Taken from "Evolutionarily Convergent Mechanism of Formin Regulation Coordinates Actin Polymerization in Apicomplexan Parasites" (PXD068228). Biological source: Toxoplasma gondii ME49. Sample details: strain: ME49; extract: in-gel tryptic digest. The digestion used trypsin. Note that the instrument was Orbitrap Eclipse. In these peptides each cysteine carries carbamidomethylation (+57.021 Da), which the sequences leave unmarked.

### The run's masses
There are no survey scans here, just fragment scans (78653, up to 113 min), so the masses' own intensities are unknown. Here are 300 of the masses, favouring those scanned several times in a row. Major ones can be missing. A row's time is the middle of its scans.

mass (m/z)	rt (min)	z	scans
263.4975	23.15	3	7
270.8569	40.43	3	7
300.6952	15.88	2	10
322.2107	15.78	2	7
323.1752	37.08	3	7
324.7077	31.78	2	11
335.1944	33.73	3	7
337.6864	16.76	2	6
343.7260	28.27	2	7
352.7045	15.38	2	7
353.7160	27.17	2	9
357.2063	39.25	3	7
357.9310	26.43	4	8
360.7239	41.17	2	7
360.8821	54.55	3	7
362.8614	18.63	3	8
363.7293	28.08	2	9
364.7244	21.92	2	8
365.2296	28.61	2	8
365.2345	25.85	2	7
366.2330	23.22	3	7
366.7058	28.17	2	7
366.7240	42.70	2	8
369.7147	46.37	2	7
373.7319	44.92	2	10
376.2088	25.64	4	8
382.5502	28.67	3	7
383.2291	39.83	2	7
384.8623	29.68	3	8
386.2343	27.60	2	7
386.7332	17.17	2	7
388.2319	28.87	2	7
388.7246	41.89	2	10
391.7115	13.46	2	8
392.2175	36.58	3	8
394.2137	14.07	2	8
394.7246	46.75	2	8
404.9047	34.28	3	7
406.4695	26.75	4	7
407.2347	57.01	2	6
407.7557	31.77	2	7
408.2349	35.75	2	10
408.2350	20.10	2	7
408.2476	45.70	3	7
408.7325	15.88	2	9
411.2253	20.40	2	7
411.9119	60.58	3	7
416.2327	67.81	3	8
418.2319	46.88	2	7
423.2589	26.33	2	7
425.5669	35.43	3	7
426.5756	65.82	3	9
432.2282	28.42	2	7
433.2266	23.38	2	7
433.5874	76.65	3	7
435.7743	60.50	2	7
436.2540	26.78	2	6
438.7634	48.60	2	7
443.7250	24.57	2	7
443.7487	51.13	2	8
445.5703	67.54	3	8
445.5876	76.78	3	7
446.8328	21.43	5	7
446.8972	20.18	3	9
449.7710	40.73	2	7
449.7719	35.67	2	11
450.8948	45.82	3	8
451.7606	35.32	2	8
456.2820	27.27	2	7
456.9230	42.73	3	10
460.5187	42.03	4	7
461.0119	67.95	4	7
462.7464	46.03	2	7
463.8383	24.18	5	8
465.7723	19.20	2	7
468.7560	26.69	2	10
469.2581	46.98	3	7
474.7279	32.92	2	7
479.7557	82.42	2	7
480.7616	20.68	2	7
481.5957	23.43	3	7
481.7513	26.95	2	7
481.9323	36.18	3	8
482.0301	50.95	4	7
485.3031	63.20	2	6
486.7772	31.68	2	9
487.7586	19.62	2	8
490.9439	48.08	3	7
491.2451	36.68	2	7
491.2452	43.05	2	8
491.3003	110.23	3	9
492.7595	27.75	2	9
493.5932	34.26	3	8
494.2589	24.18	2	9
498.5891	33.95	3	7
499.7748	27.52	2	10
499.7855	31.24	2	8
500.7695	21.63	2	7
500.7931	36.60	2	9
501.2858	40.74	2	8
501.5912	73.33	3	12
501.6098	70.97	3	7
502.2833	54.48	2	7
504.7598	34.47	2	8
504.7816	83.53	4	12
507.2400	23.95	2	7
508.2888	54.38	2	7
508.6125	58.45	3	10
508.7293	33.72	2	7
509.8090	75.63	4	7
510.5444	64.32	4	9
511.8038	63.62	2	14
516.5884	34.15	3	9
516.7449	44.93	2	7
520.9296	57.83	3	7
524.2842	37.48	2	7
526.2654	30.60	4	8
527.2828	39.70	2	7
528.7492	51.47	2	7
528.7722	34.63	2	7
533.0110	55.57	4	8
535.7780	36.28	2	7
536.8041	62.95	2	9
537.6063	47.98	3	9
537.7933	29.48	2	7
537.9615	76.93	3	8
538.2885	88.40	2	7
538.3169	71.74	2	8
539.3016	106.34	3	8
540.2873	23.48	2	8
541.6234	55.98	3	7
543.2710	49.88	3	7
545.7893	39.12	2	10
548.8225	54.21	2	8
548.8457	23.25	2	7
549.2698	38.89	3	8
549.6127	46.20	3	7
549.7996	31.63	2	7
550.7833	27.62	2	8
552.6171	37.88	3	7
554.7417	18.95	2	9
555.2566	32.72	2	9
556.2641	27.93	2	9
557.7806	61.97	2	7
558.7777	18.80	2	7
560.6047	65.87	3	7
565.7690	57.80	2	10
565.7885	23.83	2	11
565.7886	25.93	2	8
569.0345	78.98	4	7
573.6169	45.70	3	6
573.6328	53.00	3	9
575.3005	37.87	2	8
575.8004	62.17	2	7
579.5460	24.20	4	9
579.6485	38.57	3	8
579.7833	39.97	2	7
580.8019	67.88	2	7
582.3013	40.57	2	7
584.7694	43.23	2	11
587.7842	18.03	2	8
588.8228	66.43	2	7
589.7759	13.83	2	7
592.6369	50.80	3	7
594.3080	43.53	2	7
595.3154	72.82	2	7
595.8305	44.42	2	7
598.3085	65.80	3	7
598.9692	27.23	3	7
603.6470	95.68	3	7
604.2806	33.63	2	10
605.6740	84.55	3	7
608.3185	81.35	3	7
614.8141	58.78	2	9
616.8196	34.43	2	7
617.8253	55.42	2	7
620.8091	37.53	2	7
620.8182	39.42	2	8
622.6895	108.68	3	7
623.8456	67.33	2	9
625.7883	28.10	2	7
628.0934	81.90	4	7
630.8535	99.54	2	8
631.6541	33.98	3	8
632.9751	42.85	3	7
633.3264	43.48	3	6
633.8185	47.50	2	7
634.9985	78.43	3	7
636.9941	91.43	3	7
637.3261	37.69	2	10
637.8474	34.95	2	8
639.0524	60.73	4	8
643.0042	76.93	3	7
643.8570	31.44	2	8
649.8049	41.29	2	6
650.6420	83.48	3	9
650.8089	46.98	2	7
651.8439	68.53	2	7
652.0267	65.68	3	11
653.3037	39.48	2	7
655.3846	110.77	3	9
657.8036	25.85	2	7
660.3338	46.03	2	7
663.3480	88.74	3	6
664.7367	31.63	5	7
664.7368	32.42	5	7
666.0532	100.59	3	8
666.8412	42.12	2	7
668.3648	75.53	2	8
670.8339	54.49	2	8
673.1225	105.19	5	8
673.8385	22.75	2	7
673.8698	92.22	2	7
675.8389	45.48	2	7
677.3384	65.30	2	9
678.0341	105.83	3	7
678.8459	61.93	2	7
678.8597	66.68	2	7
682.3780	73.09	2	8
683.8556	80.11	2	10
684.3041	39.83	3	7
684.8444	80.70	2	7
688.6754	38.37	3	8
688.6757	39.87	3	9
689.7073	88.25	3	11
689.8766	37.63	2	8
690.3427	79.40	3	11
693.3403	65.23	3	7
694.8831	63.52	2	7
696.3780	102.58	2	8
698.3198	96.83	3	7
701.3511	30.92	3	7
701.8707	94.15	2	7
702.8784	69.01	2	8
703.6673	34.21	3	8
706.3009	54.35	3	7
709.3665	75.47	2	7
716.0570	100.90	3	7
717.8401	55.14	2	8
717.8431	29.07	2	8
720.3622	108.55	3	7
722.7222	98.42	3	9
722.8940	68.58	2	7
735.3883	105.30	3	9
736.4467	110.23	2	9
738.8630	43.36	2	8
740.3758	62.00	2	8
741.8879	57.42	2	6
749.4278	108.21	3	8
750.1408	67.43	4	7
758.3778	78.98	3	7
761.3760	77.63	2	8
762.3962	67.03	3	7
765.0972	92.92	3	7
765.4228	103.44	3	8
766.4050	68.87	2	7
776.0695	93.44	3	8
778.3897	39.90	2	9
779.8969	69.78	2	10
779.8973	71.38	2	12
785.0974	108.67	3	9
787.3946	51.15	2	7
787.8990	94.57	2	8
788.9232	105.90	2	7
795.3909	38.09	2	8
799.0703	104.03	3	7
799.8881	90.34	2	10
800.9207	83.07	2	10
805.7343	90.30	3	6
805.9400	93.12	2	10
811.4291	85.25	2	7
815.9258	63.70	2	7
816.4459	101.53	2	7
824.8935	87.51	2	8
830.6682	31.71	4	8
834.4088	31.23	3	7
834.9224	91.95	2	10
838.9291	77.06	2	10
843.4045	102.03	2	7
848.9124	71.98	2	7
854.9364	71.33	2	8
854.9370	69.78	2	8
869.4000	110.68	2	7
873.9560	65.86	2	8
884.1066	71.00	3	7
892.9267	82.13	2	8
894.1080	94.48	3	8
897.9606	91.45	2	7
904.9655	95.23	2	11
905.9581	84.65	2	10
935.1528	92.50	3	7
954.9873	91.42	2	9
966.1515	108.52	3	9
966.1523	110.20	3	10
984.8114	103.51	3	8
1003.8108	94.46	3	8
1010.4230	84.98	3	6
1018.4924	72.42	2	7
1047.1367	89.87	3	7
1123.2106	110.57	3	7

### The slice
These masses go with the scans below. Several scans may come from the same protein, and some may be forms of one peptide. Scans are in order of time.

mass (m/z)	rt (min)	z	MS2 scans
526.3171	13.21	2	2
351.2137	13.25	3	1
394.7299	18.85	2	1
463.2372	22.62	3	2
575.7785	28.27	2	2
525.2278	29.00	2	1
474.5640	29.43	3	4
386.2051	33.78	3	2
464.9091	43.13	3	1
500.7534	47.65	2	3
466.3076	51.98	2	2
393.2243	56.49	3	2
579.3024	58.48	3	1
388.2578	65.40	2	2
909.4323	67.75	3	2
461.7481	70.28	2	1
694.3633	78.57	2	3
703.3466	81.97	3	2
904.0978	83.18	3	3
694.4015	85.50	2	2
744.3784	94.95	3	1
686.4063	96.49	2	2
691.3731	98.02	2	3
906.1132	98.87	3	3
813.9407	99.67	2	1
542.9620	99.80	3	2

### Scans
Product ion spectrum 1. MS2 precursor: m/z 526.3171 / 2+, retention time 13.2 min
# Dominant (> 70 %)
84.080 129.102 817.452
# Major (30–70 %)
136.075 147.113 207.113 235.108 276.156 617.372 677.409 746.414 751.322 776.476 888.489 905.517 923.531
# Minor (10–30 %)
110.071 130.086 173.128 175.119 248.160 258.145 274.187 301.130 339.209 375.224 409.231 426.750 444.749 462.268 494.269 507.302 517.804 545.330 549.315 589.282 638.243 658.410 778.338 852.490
Sequences that fit: {"KAGHLAVVEK": "very strong"}
Peak labels: {"y1": 147.113, "y2": 276.156, "y3": 375.224, "y5": 545.330, "y6": 658.410, "y8": 852.490, "y8^2": 426.750, "y9": 923.531, "y9^2": 462.268, "b5": 507.302, "b7": 677.409, "b7^2": 339.209, "b8": 776.476, "b9": 905.517, "y1-H2O": 129.102, "y1-NH3": 130.086, "y2-H2O": 258.145, "b9-NH3": 888.489, "b9-NH3^2": 444.749, "prec-NH3^2": 517.804, "immonium K-NH3": 84.080, "immonium H": 110.071}

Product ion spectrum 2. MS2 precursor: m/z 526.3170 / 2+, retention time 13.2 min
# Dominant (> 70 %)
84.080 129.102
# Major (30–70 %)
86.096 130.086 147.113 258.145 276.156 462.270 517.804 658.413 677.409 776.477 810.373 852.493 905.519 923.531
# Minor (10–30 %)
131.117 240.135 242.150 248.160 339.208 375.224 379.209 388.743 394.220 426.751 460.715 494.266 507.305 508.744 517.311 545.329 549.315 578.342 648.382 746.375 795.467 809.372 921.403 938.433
The same precursor as scan 1 and at about the same time. The peaks in common include scan 1's y2, y3, y5, y6, y8, y8^2, y9 and y9^2.
Sequences that fit: {"KAGHLAVVEK": "very strong"}
Peak labels: {"y1": 147.113, "y2": 276.156, "y3": 375.224, "y5": 545.329, "y6": 658.413, "y7": 795.467, "y8": 852.493, "y8^2": 426.751, "y9": 923.531, "y9^2": 462.270, "b4": 394.220, "b5": 507.305, "b6": 578.342, "b7": 677.409, "b7^2": 339.208, "b8": 776.477, "b8^2": 388.743, "b9": 905.519, "y1-H2O": 129.102, "y1-NH3": 130.086, "y2-H2O": 258.145, "b3-NH3": 240.135, "prec-H2O^2": 517.311, "prec-NH3^2": 517.804, "int AGHL": 379.209, "immonium K-NH3": 84.080, "immonium L/I": 86.096}

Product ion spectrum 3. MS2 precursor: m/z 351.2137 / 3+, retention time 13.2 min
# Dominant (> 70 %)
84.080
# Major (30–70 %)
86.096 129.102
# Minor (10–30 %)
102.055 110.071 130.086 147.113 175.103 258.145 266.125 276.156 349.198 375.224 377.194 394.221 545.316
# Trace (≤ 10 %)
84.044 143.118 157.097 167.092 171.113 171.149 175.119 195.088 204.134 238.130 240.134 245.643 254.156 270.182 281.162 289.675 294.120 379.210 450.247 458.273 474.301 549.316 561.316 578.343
The same neutral mass as scan 2, at another charge and at about the same time. Shared peaks include that scan's b4, b6, y1, y2 and y3.
Sequences that fit: {"KAGHLAVVEK": "very strong"}
Peak labels: {"y1": 147.113, "y2": 276.156, "y3": 375.224, "b4": 394.221, "b5^2": 254.156, "b6": 578.343, "b6^2": 289.675, "y1-H2O": 129.102, "y1-NH3": 130.086, "y2-H2O": 258.145, "b3-NH3": 240.134, "b4-NH3": 377.194, "b5-NH3^2": 245.643, "b6-NH3": 561.316, "b6-NH3^2": 281.162, "int AV-CO": 143.118, "int GH-CO": 167.092, "int AV": 171.113, "int GH": 195.088, "int AGH": 266.125, "int AVV": 270.182, "int AGHL": 379.210, "immonium E-H2O": 84.044, "immonium K-NH3": 84.080, "immonium L/I": 86.096, "immonium E": 102.055, "immonium H": 110.071}

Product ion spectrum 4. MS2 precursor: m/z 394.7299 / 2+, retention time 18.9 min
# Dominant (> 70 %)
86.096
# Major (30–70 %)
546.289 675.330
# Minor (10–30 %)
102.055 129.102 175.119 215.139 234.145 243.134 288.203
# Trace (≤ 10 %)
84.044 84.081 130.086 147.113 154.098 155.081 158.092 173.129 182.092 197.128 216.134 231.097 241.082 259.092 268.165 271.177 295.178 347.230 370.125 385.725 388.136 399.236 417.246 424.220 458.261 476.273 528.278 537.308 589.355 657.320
Sequences that fit: {"QAIELSK": "very strong"}
Peak labels: {"y1": 147.113, "y2": 234.145, "y3": 347.230, "y4": 476.273, "y5": 589.355, "y5^2": 295.178, "y1-H2O": 129.102, "y1-NH3": 130.086, "y2-H2O": 216.134, "y4-H2O": 458.261, "b2-H2O": 182.092, "b4-H2O": 424.220, "b5-H2O": 537.308, "prec-H2O^2": 385.725, "immonium E-H2O": 84.044, "immonium K-NH3": 84.081, "immonium L/I": 86.096, "immonium E": 102.055}

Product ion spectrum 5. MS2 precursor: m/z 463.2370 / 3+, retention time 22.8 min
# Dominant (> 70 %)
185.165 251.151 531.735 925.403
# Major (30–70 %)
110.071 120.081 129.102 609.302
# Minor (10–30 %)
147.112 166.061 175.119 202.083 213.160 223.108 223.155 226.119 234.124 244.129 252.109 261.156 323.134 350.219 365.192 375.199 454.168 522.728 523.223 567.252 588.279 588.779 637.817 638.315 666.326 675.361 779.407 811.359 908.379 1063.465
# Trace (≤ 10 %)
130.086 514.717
Sequences that fit: {"IVLHNSDFSNNK": "very strong"}
Peak labels: {"y1": 147.112, "y2": 261.156, "y3": 375.199, "y5": 609.302, "y7": 811.359, "y8": 925.403, "y9^2": 531.735, "y10^2": 588.279, "y11^2": 637.817, "b2": 213.160, "b7": 779.407, "y1-H2O": 129.102, "y1-NH3": 130.086, "y2-NH3": 244.129, "y4-NH3^2": 223.108, "y8-NH3": 908.379, "y9-H2O^2": 522.728, "y9-NH3^2": 523.223, "a2": 185.165, "int NS": 202.083, "int LH-CO": 223.155, "int LH": 251.151, "int HN": 252.109, "int VLH": 350.219, "int LHN": 365.192, "int HNSD": 454.168, "immonium H": 110.071, "immonium F": 120.081, "y10^2 iso1": 588.779}

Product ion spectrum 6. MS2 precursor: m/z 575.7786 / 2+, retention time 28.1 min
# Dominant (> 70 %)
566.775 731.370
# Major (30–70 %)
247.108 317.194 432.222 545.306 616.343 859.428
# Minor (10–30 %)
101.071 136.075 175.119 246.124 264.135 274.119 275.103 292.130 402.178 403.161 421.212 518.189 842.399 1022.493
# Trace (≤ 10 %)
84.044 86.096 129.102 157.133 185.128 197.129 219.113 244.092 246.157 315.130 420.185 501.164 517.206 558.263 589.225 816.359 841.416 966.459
Sequences that fit: {"QYQDAIDAAR": "very strong"}
Peak labels: {"y1": 175.119, "y2": 246.157, "y3": 317.194, "y4": 432.222, "y5": 545.306, "y6": 616.343, "y7": 731.370, "y8": 859.428, "y9": 1022.493, "b2": 292.130, "b3": 420.185, "y8-H2O": 841.416, "y8-NH3": 842.399, "y8-H2O^2": 421.212, "b2-H2O": 274.119, "b2-NH3": 275.103, "b3-H2O": 402.178, "b3-NH3": 403.161, "b4-H2O": 517.206, "b4-NH3": 518.189, "b5-NH3": 589.225, "b7-H2O": 816.359, "a1": 101.071, "a2": 264.135, "prec-H2O^2": 566.775, "int AI-CO": 157.133, "int AI": 185.128, "int QD": 244.092, "int QDA": 315.130, "immonium Q-NH3": 84.044, "immonium L/I": 86.096, "immonium Y": 136.075}

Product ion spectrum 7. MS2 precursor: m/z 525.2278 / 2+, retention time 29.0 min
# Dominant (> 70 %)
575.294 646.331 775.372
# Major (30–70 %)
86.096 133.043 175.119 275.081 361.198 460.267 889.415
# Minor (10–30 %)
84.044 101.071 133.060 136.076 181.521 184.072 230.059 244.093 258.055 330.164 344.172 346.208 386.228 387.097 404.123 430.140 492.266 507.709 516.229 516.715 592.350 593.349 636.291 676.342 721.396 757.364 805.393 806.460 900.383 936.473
Sequences that fit: {"CNEADVWR": "very strong"}
Peak labels: {"y1": 175.119, "y2": 361.198, "y3": 460.267, "y4": 575.294, "y5": 646.331, "y6": 775.372, "y7": 889.415, "b2": 275.081, "b3": 404.123, "y2-NH3": 344.172, "y6-H2O": 757.364, "b2-NH3": 258.055, "b3-NH3": 387.097, "a1": 133.043, "prec-NH3^2": 516.715, "int NE": 244.093, "immonium E-H2O": 84.044}

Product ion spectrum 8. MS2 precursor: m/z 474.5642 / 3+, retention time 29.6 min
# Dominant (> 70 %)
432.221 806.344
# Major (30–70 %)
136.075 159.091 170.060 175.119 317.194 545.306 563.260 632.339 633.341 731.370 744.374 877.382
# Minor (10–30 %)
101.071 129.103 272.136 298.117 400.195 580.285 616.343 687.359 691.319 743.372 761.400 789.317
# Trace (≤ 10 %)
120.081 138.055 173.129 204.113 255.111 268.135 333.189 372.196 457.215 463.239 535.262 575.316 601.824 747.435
Relative to scan 6, the neutral mass is about 271.13 Da heavier. Recurring here: scan 6's y1, y3, y4, y5, y6 and y7. Shifted by that mass: that scan's b2 to 563.260 (b4 here), b3 to 691.319 (b5 here).
Sequences that fit: {"DRQYQDAIDAAR": "very strong"}
Peak labels: {"y1": 175.119, "y3": 317.194, "y4": 432.221, "y5": 545.306, "y6": 616.343, "y7": 731.370, "b2": 272.136, "b3": 400.195, "b4": 563.260, "b5": 691.319, "b6": 806.344, "b7": 877.382, "b2-NH3": 255.111, "b6-NH3": 789.317, "a3": 372.196, "a4": 535.262, "immonium Q": 101.071, "immonium Y": 136.075}

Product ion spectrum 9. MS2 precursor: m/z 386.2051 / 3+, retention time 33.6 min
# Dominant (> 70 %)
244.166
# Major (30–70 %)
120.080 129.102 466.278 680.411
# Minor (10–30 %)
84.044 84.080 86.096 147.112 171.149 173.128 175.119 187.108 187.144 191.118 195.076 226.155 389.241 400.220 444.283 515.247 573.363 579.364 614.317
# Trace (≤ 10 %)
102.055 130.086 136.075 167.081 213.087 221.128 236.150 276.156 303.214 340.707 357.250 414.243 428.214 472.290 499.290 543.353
Sequences that fit: {"EEAFTIYKR": "very strong"}
Peak labels: {"y1": 175.119, "y2": 303.214, "y3": 466.278, "y4": 579.364, "y5": 680.411, "y5^2": 340.707, "y6^2": 414.243, "a1": 102.055, "immonium E-H2O": 84.044, "immonium K-NH3": 84.080, "immonium L/I": 86.096, "immonium F": 120.080, "immonium Y": 136.075}

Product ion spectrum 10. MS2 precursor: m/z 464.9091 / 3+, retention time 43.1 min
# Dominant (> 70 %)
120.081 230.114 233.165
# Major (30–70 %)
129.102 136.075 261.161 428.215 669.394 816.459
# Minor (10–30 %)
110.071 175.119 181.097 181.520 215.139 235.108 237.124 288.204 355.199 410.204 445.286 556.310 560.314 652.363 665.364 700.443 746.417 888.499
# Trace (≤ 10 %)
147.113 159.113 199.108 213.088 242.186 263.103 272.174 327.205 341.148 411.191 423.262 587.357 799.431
Sequences that fit: {"LEDFAASVDAARK": "strong"}
Peak labels: {"y1": 147.113, "y4": 445.286, "y5": 560.314, "y7": 746.417, "y9": 888.499, "y1-H2O": 129.102, "y8-H2O": 799.431, "a2": 215.139, "immonium F": 120.081}

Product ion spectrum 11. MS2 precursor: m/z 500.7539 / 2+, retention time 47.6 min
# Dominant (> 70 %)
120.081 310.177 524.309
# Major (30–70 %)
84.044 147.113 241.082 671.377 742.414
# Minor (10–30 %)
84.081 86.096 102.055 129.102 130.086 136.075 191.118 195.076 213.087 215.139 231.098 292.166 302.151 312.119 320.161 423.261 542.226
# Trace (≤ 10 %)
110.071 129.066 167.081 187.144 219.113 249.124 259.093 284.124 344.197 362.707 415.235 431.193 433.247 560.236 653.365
Against scan 9, the neutral mass is about 156.10 Da lighter. Moved by the same mass: scan 9's y2 to 147.113 (y1 here), y3 to 310.177 (y2 here), y4 to 423.261 (y3 here), y5 to 524.309 (y4 here).
Sequences that fit: {"EEAFTIYK": "very strong"}
Peak labels: {"y1": 147.113, "y2": 310.177, "y3": 423.261, "y4": 524.309, "y5": 671.377, "y6": 742.414, "b2": 259.093, "y1-H2O": 129.102, "y1-NH3": 130.086, "y2-H2O": 292.166, "y5-H2O": 653.365, "y6-H2O^2": 362.707, "b2-H2O": 241.082, "b3-H2O": 312.119, "b5-H2O": 560.236, "a1": 102.055, "a2": 231.098, "int TI-CO": 187.144, "int AF-CO": 191.118, "int TI": 215.139, "int AF": 219.113, "int FT": 249.124, "int AFT-H2O": 302.151, "int AFT": 320.161, "int AFTI": 433.247, "immonium E-H2O": 84.044, "immonium K-NH3": 84.081, "immonium L/I": 86.096, "immonium F": 120.081, "immonium Y": 136.075}

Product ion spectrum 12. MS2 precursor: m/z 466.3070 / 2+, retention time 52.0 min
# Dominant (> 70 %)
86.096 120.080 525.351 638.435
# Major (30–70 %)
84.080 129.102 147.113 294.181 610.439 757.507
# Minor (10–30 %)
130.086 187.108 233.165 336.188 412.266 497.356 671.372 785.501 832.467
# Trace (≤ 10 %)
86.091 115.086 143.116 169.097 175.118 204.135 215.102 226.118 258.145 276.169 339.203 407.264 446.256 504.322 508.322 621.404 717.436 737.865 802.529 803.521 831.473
Sequences that fit: {"RLAALLFK": "very strong"}
Peak labels: {"y1": 147.113, "y2": 294.181, "y3": 407.264, "b4": 412.266, "b5": 525.351, "b6": 638.435, "b7": 785.501, "y1-H2O": 129.102, "y1-NH3": 130.086, "y2-H2O": 276.169, "b5-NH3": 508.322, "b6-NH3": 621.404, "a5": 497.356, "a6": 610.439, "a7": 757.507, "immonium K-NH3": 84.080, "immonium L/I": 86.096, "immonium F": 120.080}

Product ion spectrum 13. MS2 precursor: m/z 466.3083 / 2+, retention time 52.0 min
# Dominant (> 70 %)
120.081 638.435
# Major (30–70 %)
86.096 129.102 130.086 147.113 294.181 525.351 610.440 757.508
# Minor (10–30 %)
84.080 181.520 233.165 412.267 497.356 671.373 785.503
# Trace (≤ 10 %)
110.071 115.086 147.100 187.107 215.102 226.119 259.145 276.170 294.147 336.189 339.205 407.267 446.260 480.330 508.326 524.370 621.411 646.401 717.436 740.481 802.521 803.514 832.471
The same precursor as scan 12 and at about the same time. Recurring here: that scan's b4, b5, b6, b7, y1, y2 and y3.
Sequences that fit: {"RLAALLFK": "very strong"}
Peak labels: {"y1": 147.113, "y2": 294.181, "y3": 407.267, "b4": 412.267, "b5": 525.351, "b6": 638.435, "b7": 785.503, "y1-H2O": 129.102, "y1-NH3": 130.086, "y2-H2O": 276.170, "b5-NH3": 508.326, "b6-NH3": 621.411, "a5": 497.356, "a6": 610.440, "a7": 757.508, "immonium K-NH3": 84.080, "immonium L/I": 86.096, "immonium F": 120.081}

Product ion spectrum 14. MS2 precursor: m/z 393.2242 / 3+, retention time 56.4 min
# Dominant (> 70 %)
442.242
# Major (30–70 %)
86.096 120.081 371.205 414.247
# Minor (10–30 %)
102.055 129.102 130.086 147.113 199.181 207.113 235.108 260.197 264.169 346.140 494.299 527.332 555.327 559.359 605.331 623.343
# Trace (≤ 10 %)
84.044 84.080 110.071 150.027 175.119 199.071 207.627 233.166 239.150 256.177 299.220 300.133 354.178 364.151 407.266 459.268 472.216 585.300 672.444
Sequences that fit: {"VRDAIESFLK": "very strong"}
Peak labels: {"y1": 147.113, "y2": 260.197, "y3": 407.266, "y4": 494.299, "y5": 623.343, "b2": 256.177, "b3": 371.205, "b4": 442.242, "b5": 555.327, "y1-H2O": 129.102, "y1-NH3": 130.086, "y5-H2O": 605.331, "b2-NH3": 239.150, "b2-NH3^2": 120.081, "b3-NH3": 354.178, "a4": 414.247, "a5": 527.332, "int SF-CO": 207.113, "int SF": 235.108, "int ESF-H2O": 346.140, "int ESF": 364.151, "immonium E-H2O": 84.044, "immonium K-NH3": 84.080, "immonium L/I": 86.096, "immonium E": 102.055}

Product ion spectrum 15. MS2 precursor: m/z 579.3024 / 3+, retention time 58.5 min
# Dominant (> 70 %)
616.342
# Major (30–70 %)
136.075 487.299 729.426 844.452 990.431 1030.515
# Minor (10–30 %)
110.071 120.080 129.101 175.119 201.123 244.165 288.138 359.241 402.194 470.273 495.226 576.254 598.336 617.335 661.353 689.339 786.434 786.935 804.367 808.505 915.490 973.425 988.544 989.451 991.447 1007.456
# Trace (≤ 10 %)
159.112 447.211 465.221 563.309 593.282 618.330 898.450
Sequences that fit: {"SAGSGAFSRVREAPSTR": "weak", "FLARESAARGTEGGASR": "very weak"}
Peak labels (top candidate): {"y1": 175.119, "y8": 915.490, "b9-NH3": 804.367, "b9-H2O^2": 402.194, "immonium F": 120.080}
Probable second peptide in the scan: QAQHQIDADIEQALR (3+), giving y3 359.241, b4 465.221, y4 487.299, b5 593.282, y5 616.342, y6 729.426, y7 844.452, b9 1007.456, y9 1030.515

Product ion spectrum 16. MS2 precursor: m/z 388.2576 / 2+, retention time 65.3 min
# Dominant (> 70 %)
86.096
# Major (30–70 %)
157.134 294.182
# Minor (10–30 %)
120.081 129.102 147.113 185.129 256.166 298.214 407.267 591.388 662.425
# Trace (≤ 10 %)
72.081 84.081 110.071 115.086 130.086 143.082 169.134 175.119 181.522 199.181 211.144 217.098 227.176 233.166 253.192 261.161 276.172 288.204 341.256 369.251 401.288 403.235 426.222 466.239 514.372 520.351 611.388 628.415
Compared with scan 12, the neutral mass is about 156.10 Da lighter. Recurring here: scan 12's y1, y2 and y3. Moved by the same mass: that scan's b4 to 256.166 (b3 here), b5 to 369.251 (b4 here).
Sequences that fit: {"LAALLFK": "very strong"}
Peak labels: {"y1": 147.113, "y2": 294.182, "y3": 407.267, "y4": 520.351, "y5": 591.388, "y6": 662.425, "b2": 185.129, "b3": 256.166, "b4": 369.251, "y1-H2O": 129.102, "y1-NH3": 130.086, "y2-H2O": 276.172, "b6-H2O": 611.388, "a2": 157.134, "a4": 341.256, "int AA-CO": 115.086, "int AA": 143.082, "int LL-CO": 199.181, "int LL": 227.176, "int LF-CO": 233.166, "int LF": 261.161, "int ALL": 298.214, "immonium K-NH3": 84.081, "immonium L/I": 86.096, "immonium F": 120.081}

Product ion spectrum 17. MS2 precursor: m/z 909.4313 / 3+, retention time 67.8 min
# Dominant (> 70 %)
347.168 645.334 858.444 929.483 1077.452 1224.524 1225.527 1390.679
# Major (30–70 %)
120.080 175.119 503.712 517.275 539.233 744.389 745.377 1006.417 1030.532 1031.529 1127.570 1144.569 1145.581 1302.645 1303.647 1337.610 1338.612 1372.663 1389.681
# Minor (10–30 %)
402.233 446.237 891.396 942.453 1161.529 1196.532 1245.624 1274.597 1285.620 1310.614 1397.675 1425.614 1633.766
Sequences that fit: {"TDRLEEM[Oxidation]DAFLSGTNTANVQAVGDR": "very strong"}
Peak labels: {"y1": 175.119, "y3": 347.168, "y4": 446.237, "y5": 517.275, "y6": 645.334, "y8": 858.444, "y9": 929.483, "y10": 1030.532, "y11": 1144.569, "y12": 1245.624, "y13": 1302.645, "y14": 1389.681, "b7": 891.396, "b8": 1006.417, "b8^2": 503.712, "b9": 1077.452, "b9^2": 539.233, "b10": 1224.524, "b11": 1337.610, "y13-NH3": 1285.620, "a10": 1196.532, "immonium F": 120.080, "y10 iso1": 1031.529, "y11 iso1": 1145.581, "b10 iso1": 1225.527, "y13 iso1": 1303.647, "b11 iso1": 1338.612, "y14 iso1": 1390.679}

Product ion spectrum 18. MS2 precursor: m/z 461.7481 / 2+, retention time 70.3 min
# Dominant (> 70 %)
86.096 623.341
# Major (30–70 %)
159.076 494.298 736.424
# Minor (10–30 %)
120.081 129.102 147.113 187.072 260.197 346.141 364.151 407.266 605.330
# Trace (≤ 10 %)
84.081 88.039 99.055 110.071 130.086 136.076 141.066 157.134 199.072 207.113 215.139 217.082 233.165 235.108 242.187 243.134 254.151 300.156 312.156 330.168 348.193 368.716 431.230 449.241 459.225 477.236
Against scan 14, the neutral mass is about 255.17 Da lighter. The peaks in common include scan 14's y1, y2, y3, y4 and y5. Shifted by that mass: scan 14's b4 to 187.072 (b2 here), b5 to 300.156 (b3 here).
Sequences that fit: {"DAIESFLK": "very strong"}
Peak labels: {"y1": 147.113, "y2": 260.197, "y3": 407.266, "y4": 494.298, "y5": 623.341, "y6": 736.424, "y6^2": 368.716, "b2": 187.072, "b3": 300.156, "y1-H2O": 129.102, "y1-NH3": 130.086, "y2-H2O": 242.187, "y5-H2O": 605.330, "a1": 88.039, "a2": 159.076, "int ES-H2O": 199.072, "int SF-CO": 207.113, "int IE-CO": 215.139, "int ES": 217.082, "int SF": 235.108, "int IE": 243.134, "int IES-H2O": 312.156, "int IES": 330.168, "int ESF-H2O": 346.141, "int SFL": 348.193, "int ESF": 364.151, "int IESF": 477.236, "immonium K-NH3": 84.081, "immonium L/I": 86.096, "immonium F": 120.081}

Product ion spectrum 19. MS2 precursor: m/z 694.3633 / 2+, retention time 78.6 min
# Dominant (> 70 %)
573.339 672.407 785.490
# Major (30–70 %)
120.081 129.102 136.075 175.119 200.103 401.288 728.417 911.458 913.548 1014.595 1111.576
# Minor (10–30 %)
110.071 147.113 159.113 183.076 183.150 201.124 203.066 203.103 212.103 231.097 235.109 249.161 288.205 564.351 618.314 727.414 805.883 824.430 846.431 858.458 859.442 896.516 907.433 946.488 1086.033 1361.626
Sequences that fit: {"DSGNTQLVGDLLR": "very strong"}
Peak labels: {"y1": 175.119, "y2": 288.205, "y3": 401.288, "y5": 573.339, "y6": 672.407, "y7": 785.490, "y8": 913.548, "y9": 1014.595, "b2": 203.066, "y8-NH3": 896.516}

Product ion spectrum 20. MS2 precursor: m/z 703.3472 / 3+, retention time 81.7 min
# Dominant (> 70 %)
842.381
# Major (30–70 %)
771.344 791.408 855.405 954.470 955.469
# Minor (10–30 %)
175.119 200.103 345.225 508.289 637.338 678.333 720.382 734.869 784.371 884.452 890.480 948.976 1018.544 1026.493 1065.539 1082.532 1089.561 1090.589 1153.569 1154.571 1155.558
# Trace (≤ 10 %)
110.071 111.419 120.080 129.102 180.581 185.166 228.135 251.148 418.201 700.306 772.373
Sequences that fit: {"LHNYDGAAIAQVAM[Oxidation]EYGLR": "very strong"}
Peak labels: {"y1": 175.119, "y3": 345.225, "y4": 508.289, "y5": 637.338, "y6": 784.371, "y7": 855.405, "y8": 954.470, "y9": 1082.532, "y10": 1153.569, "b2": 251.148, "b6": 700.306, "b7": 771.344, "b8": 842.381, "b9": 955.469, "b10": 1026.493, "b11": 1154.571, "y7-CH4SO": 791.408, "y8-CH4SO": 890.480, "int AQ": 200.103, "int QV": 228.135, "immonium H": 110.071}

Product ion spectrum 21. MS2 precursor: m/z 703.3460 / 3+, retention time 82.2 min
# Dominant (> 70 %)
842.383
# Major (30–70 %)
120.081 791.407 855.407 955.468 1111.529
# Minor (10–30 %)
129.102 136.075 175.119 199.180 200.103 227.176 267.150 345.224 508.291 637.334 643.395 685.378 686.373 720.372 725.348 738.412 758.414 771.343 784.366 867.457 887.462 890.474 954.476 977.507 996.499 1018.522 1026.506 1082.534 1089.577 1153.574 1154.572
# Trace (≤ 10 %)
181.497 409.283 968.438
Same precursor as scan 20. The peaks in common include that scan's y3, y4, y5, y6, y7, y8, y9 and y10.
Sequences that fit: {"LHNYDGAAIAQVAM[Oxidation]EYGLR": "very strong"}
Peak labels: {"y1": 175.119, "y3": 345.224, "y4": 508.291, "y5": 637.334, "y6": 784.366, "y7": 855.407, "y8": 954.476, "y9": 1082.534, "y10": 1153.574, "b7": 771.343, "b8": 842.383, "b9": 955.468, "b10": 1026.506, "b11": 1154.572, "y6-CH4SO": 720.372, "y7-CH4SO": 791.407, "y8-CH4SO": 890.474, "y10-CH4SO": 1089.577, "int AQ": 200.103, "immonium Y": 136.075}

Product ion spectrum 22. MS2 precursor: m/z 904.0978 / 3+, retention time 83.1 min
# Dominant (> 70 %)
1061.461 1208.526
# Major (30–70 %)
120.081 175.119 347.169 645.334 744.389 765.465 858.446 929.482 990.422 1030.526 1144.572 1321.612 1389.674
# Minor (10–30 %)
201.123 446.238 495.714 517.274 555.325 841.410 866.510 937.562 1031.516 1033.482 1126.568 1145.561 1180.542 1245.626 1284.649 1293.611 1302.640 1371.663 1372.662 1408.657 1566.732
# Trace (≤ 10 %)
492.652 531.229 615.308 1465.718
Relative to scan 17, the neutral mass is about 16.00 Da lighter. Recurring here: that scan's y6, y8, y9, y10, y11, y12, y13 and y14. Shifted by that mass, divided by the ion's charge: scan 17's b8 to 990.422, b8^2 to 495.714, b9 to 1061.461, b9^2 to 531.229, b10 to 1208.526.
Sequences that fit: {"TDRLEEMDAFLSGTNTANVQAVGDR": "very strong"}
Peak labels: {"y1": 175.119, "y3": 347.169, "y4": 446.238, "y5": 517.274, "y6": 645.334, "y8": 858.446, "y9": 929.482, "y10": 1030.526, "y11": 1144.572, "y12": 1245.626, "y13": 1302.640, "y14": 1389.674, "b5": 615.308, "b8": 990.422, "b8^2": 495.714, "b9": 1061.461, "b9^2": 531.229, "b10": 1208.526, "b11": 1321.612, "b12": 1408.657, "b14": 1566.732, "b19^2": 1033.482, "y8-NH3": 841.410, "y11-H2O": 1126.568, "y14-H2O": 1371.663, "y14-NH3": 1372.662, "a11": 1293.611, "int LS": 201.123, "immonium F": 120.081}

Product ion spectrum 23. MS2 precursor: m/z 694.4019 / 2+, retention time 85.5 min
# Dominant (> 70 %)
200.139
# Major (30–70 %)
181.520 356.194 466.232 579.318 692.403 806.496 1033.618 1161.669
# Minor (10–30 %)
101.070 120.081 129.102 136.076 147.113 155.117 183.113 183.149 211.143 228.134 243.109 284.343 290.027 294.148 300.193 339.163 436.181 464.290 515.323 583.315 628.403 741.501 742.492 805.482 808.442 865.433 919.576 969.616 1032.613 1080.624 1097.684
Sequences that fit: {"NLQNLLILTAM[Oxidation]K": "very strong"}
Peak labels: {"y1": 147.113, "y2": 294.148, "y4": 466.232, "y5": 579.318, "y6": 692.403, "y7": 805.482, "y9": 1032.613, "b2": 228.134, "b3": 356.194, "b5": 583.315, "y1-H2O": 129.102, "y5-CH4SO": 515.323, "y6-CH4SO": 628.403, "b3-NH3": 339.163, "a2": 200.139, "immonium Q": 101.070}

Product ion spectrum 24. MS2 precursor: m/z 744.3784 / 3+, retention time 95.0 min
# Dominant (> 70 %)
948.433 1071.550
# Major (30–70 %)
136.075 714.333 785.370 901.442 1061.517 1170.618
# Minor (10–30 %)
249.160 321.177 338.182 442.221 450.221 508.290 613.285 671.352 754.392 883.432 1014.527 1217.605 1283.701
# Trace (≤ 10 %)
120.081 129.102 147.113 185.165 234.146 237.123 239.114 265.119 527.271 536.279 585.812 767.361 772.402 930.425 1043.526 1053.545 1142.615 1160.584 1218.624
Sequences that fit: {"THVGLYTELGVLYATYESSK": "very strong"}
Peak labels: {"y1": 147.113, "y2": 234.146, "y3": 321.177, "y4": 450.221, "y5": 613.285, "y6": 714.333, "y7": 785.370, "y8": 948.433, "y9": 1061.517, "y10": 1160.584, "y11": 1217.605, "b2": 239.114, "b3": 338.182, "b5": 508.290, "b6": 671.352, "b7": 772.402, "b8": 901.442, "b9": 1014.527, "b10": 1071.550, "b10^2": 536.279, "b11": 1170.618, "b11^2": 585.812, "b12": 1283.701, "y1-H2O": 129.102, "y7-H2O": 767.361, "y8-H2O": 930.425, "b7-H2O": 754.392, "b8-H2O": 883.432, "b8-H2O^2": 442.221, "b10-H2O": 1053.545, "b10-H2O^2": 527.271, "a11": 1142.615, "int YT-CO": 237.123, "int YT": 265.119, "immonium Y": 136.075}

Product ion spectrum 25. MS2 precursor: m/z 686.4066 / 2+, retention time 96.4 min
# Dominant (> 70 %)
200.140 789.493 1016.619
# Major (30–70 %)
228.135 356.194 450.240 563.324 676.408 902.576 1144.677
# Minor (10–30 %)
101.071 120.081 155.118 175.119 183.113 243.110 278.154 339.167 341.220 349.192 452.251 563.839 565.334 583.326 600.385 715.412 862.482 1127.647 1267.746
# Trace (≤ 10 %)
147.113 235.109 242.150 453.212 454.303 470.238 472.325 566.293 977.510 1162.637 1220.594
Compared with scan 23, this peptide measures about 15.99 Da lighter. The peaks in common include scan 23's b2, b3, b5 and y1. Moved by the same mass: scan 23's y2 to 278.154, y4 to 450.240, y5 to 563.324, y6 to 676.408, y7 to 789.493.
Sequences that fit: {"NLQNLLILTAMK": "very strong"}
Peak labels: {"y1": 147.113, "y2": 278.154, "y3": 349.192, "y4": 450.240, "y5": 563.324, "y6": 676.408, "y7": 789.493, "y8": 902.576, "y9": 1016.619, "y10": 1144.677, "b2": 228.135, "b3": 356.194, "b4": 470.238, "b5": 583.326, "y10-NH3": 1127.647, "y10-H2O^2": 563.839, "b3-NH3": 339.167, "b4-NH3": 453.212, "b5-NH3": 566.293, "a2": 200.140, "int LQ": 242.150, "int QN": 243.110, "int NLL": 341.220, "int NLLI": 454.303, "immonium Q": 101.071}

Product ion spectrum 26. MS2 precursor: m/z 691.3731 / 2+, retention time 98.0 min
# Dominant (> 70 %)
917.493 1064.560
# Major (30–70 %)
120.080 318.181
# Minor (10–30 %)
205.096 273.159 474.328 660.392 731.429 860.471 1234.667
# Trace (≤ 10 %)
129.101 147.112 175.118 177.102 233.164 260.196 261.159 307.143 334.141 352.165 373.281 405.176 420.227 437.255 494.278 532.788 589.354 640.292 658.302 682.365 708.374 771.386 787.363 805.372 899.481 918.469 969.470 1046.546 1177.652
Sequences that fit: {"FGLFGEAADTLLK": "very strong"}
Peak labels: {"y1": 147.112, "y2": 260.196, "y3": 373.281, "y4": 474.328, "y5": 589.354, "y6": 660.392, "y7": 731.429, "y8": 860.471, "y9": 917.493, "y10": 1064.560, "y10^2": 532.788, "y11": 1177.652, "y12": 1234.667, "b2": 205.096, "b3": 318.181, "y1-H2O": 129.101, "y9-H2O": 899.481, "y10-H2O": 1046.546, "a2": 177.102, "prec-H2O^2": 682.365, "int LF-CO": 233.164, "int LF": 261.159, "int FGE": 334.141, "int FGEA": 405.176, "immonium F": 120.080}

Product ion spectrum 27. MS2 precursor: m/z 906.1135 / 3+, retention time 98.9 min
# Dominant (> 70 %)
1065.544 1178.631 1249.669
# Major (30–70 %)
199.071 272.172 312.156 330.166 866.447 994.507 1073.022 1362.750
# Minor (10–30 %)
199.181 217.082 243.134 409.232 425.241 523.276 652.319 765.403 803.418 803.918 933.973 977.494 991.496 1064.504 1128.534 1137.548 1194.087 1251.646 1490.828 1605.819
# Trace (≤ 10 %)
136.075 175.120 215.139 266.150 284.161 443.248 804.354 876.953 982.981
Sequences that fit: {"ESILEYDNFDQLALAQTLENHPR": "very strong"}
Peak labels: {"y1": 175.120, "y2": 272.172, "y3": 409.232, "y4": 523.276, "y5": 652.319, "y6": 765.403, "y7": 866.447, "y8": 994.507, "y9": 1065.544, "y10": 1178.631, "y11": 1249.669, "y12": 1362.750, "y13": 1490.828, "y14": 1605.819, "y14^2": 803.418, "y15^2": 876.953, "y16^2": 933.973, "y17^2": 991.496, "y18^2": 1073.022, "y19^2": 1137.548, "y20^2": 1194.087, "b2": 217.082, "b3": 330.166, "b4": 443.248, "y8-NH3": 977.494, "y17-NH3^2": 982.981, "y18-NH3^2": 1064.504, "y19-H2O^2": 1128.534, "b2-H2O": 199.071, "b3-H2O": 312.156, "b4-H2O": 425.241, "int TL": 215.139, "int LE": 243.134, "immonium Y": 136.075, "y14^2 iso1": 803.918}

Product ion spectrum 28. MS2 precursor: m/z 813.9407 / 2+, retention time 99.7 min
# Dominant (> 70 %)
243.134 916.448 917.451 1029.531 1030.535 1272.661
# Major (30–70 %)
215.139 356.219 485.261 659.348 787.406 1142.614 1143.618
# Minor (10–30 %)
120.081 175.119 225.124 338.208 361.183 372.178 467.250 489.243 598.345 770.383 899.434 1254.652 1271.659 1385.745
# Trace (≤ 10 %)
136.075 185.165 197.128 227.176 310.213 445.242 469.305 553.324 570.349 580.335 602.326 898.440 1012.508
Sequences that fit: {"ELIELLEQGLQGER": "very strong"}
Peak labels: {"y1": 175.119, "y3": 361.183, "y4": 489.243, "y5": 602.326, "y6": 659.348, "y7": 787.406, "y8": 916.448, "y9": 1029.531, "y10": 1142.614, "y11": 1271.659, "b2": 243.134, "b3": 356.219, "b4": 485.261, "b5": 598.345, "y7-NH3": 770.383, "y8-H2O": 898.440, "y9-NH3": 1012.508, "b2-H2O": 225.124, "b3-H2O": 338.208, "b4-H2O": 467.250, "b5-H2O": 580.335, "a2": 215.139, "a5": 570.349, "int LI": 227.176, "int LIEL": 469.305, "y8 iso1": 917.451}

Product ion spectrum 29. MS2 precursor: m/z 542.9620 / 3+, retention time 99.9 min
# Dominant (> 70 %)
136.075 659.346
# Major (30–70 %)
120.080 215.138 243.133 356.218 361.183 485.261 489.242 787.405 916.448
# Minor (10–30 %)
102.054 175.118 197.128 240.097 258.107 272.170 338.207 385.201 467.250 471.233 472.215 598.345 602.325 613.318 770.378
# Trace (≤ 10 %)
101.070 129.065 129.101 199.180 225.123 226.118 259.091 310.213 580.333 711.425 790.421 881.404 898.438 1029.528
The same neutral mass as scan 28, at another charge and at about the same time. The peaks in common include that scan's y1, y3, y4, y5, y6, y7, y8 and y9.
Sequences that fit: {"ELIELLEQGLQGER": "very strong"}
Peak labels: {"y1": 175.118, "y3": 361.183, "y4": 489.242, "y5": 602.325, "y6": 659.346, "y7": 787.405, "y8": 916.448, "y9": 1029.528, "b2": 243.133, "b3": 356.218, "b4": 485.261, "b5": 598.345, "b6": 711.425, "y4-H2O": 471.233, "y4-NH3": 472.215, "y7-NH3": 770.378, "y7-H2O^2": 385.201, "y8-H2O": 898.438, "b2-H2O": 225.123, "b3-H2O": 338.207, "b4-H2O": 467.250, "b5-H2O": 580.333, "a1": 102.054, "a2": 215.138, "int EQ-H2O": 240.097, "int EQ": 258.107, "immonium Q": 101.070}

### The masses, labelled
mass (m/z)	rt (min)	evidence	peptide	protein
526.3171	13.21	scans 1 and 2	KAGHLAVVEK	Clathrin heavy chain (S8G8J0)
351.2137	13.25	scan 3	KAGHLAVVEK	Clathrin heavy chain (S8G8J0)
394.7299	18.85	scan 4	QAIELSK	Clathrin heavy chain (S8G8J0)
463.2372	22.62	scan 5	IVLHNSDFSNNK	Clathrin heavy chain (S8G8J0)
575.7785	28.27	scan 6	QYQDAIDAAR	Clathrin heavy chain (S8G8J0)
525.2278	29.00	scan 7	CNEADVWR	Clathrin heavy chain (S8G8J0)
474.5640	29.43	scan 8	DRQYQDAIDAAR	Clathrin heavy chain (S8G8J0)
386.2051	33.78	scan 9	EEAFTIYKR	Clathrin heavy chain (S8G8J0)
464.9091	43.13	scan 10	LEDFAASVDAARK	Clathrin heavy chain (S8G8J0)
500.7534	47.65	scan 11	EEAFTIYK	Clathrin heavy chain (S8G8J0)
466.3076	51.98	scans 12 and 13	RLAALLFK	Clathrin heavy chain (S8G8J0)
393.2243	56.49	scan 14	VRDAIESFLK	Clathrin heavy chain (S8G8J0)
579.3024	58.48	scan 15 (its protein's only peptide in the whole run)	SAGSGAFSRVREAPSTR (only a guess)	DnaJ domain-containing protein (S8F3U9), if the peptide is right (rests on one peptide)
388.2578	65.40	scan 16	LAALLFK	Clathrin heavy chain (S8G8J0)
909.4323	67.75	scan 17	TDRLEEM[Oxidation]DAFLSGTNTANVQAVGDR	Clathrin heavy chain (S8G8J0)
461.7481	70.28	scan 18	DAIESFLK	Clathrin heavy chain (S8G8J0)
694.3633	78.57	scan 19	DSGNTQLVGDLLR	Clathrin heavy chain (S8G8J0)
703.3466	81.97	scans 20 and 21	LHNYDGAAIAQVAM[Oxidation]EYGLR	Clathrin heavy chain (S8G8J0)
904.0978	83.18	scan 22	TDRLEEMDAFLSGTNTANVQAVGDR	Clathrin heavy chain (S8G8J0)
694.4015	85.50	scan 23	NLQNLLILTAM[Oxidation]K	Clathrin heavy chain (S8G8J0)
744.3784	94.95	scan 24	THVGLYTELGVLYATYESSK	Clathrin heavy chain (S8G8J0)
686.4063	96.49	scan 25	NLQNLLILTAMK	Clathrin heavy chain (S8G8J0)
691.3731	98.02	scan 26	FGLFGEAADTLLK	Clathrin heavy chain (S8G8J0)
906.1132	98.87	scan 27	ESILEYDNFDQLALAQTLENHPR	Clathrin heavy chain (S8G8J0)
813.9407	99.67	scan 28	ELIELLEQGLQGER	Clathrin heavy chain (S8G8J0)
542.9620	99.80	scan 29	ELIELLEQGLQGER	Clathrin heavy chain (S8G8J0)

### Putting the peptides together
- Scans 1, 2, 3, 4, 5, 6, 7, 8, 9, 10, 11, 12, 13, 14, 16, 17, 18, 19, 20, 21, 22, 23, 24, 25, 26, 27, 28 and 29: 21 peptides of Clathrin heavy chain (TGME49_290950, S8G8J0). These scans cover residues 1043-1066, 1079-1119, 1139-1146, 1158-1167, 1219-1243, 1273-1285, 1337-1370, 1479-1488, 1520-1542, 1547-1554, 1561-1567 and 1569-1593 of its 1731 residues.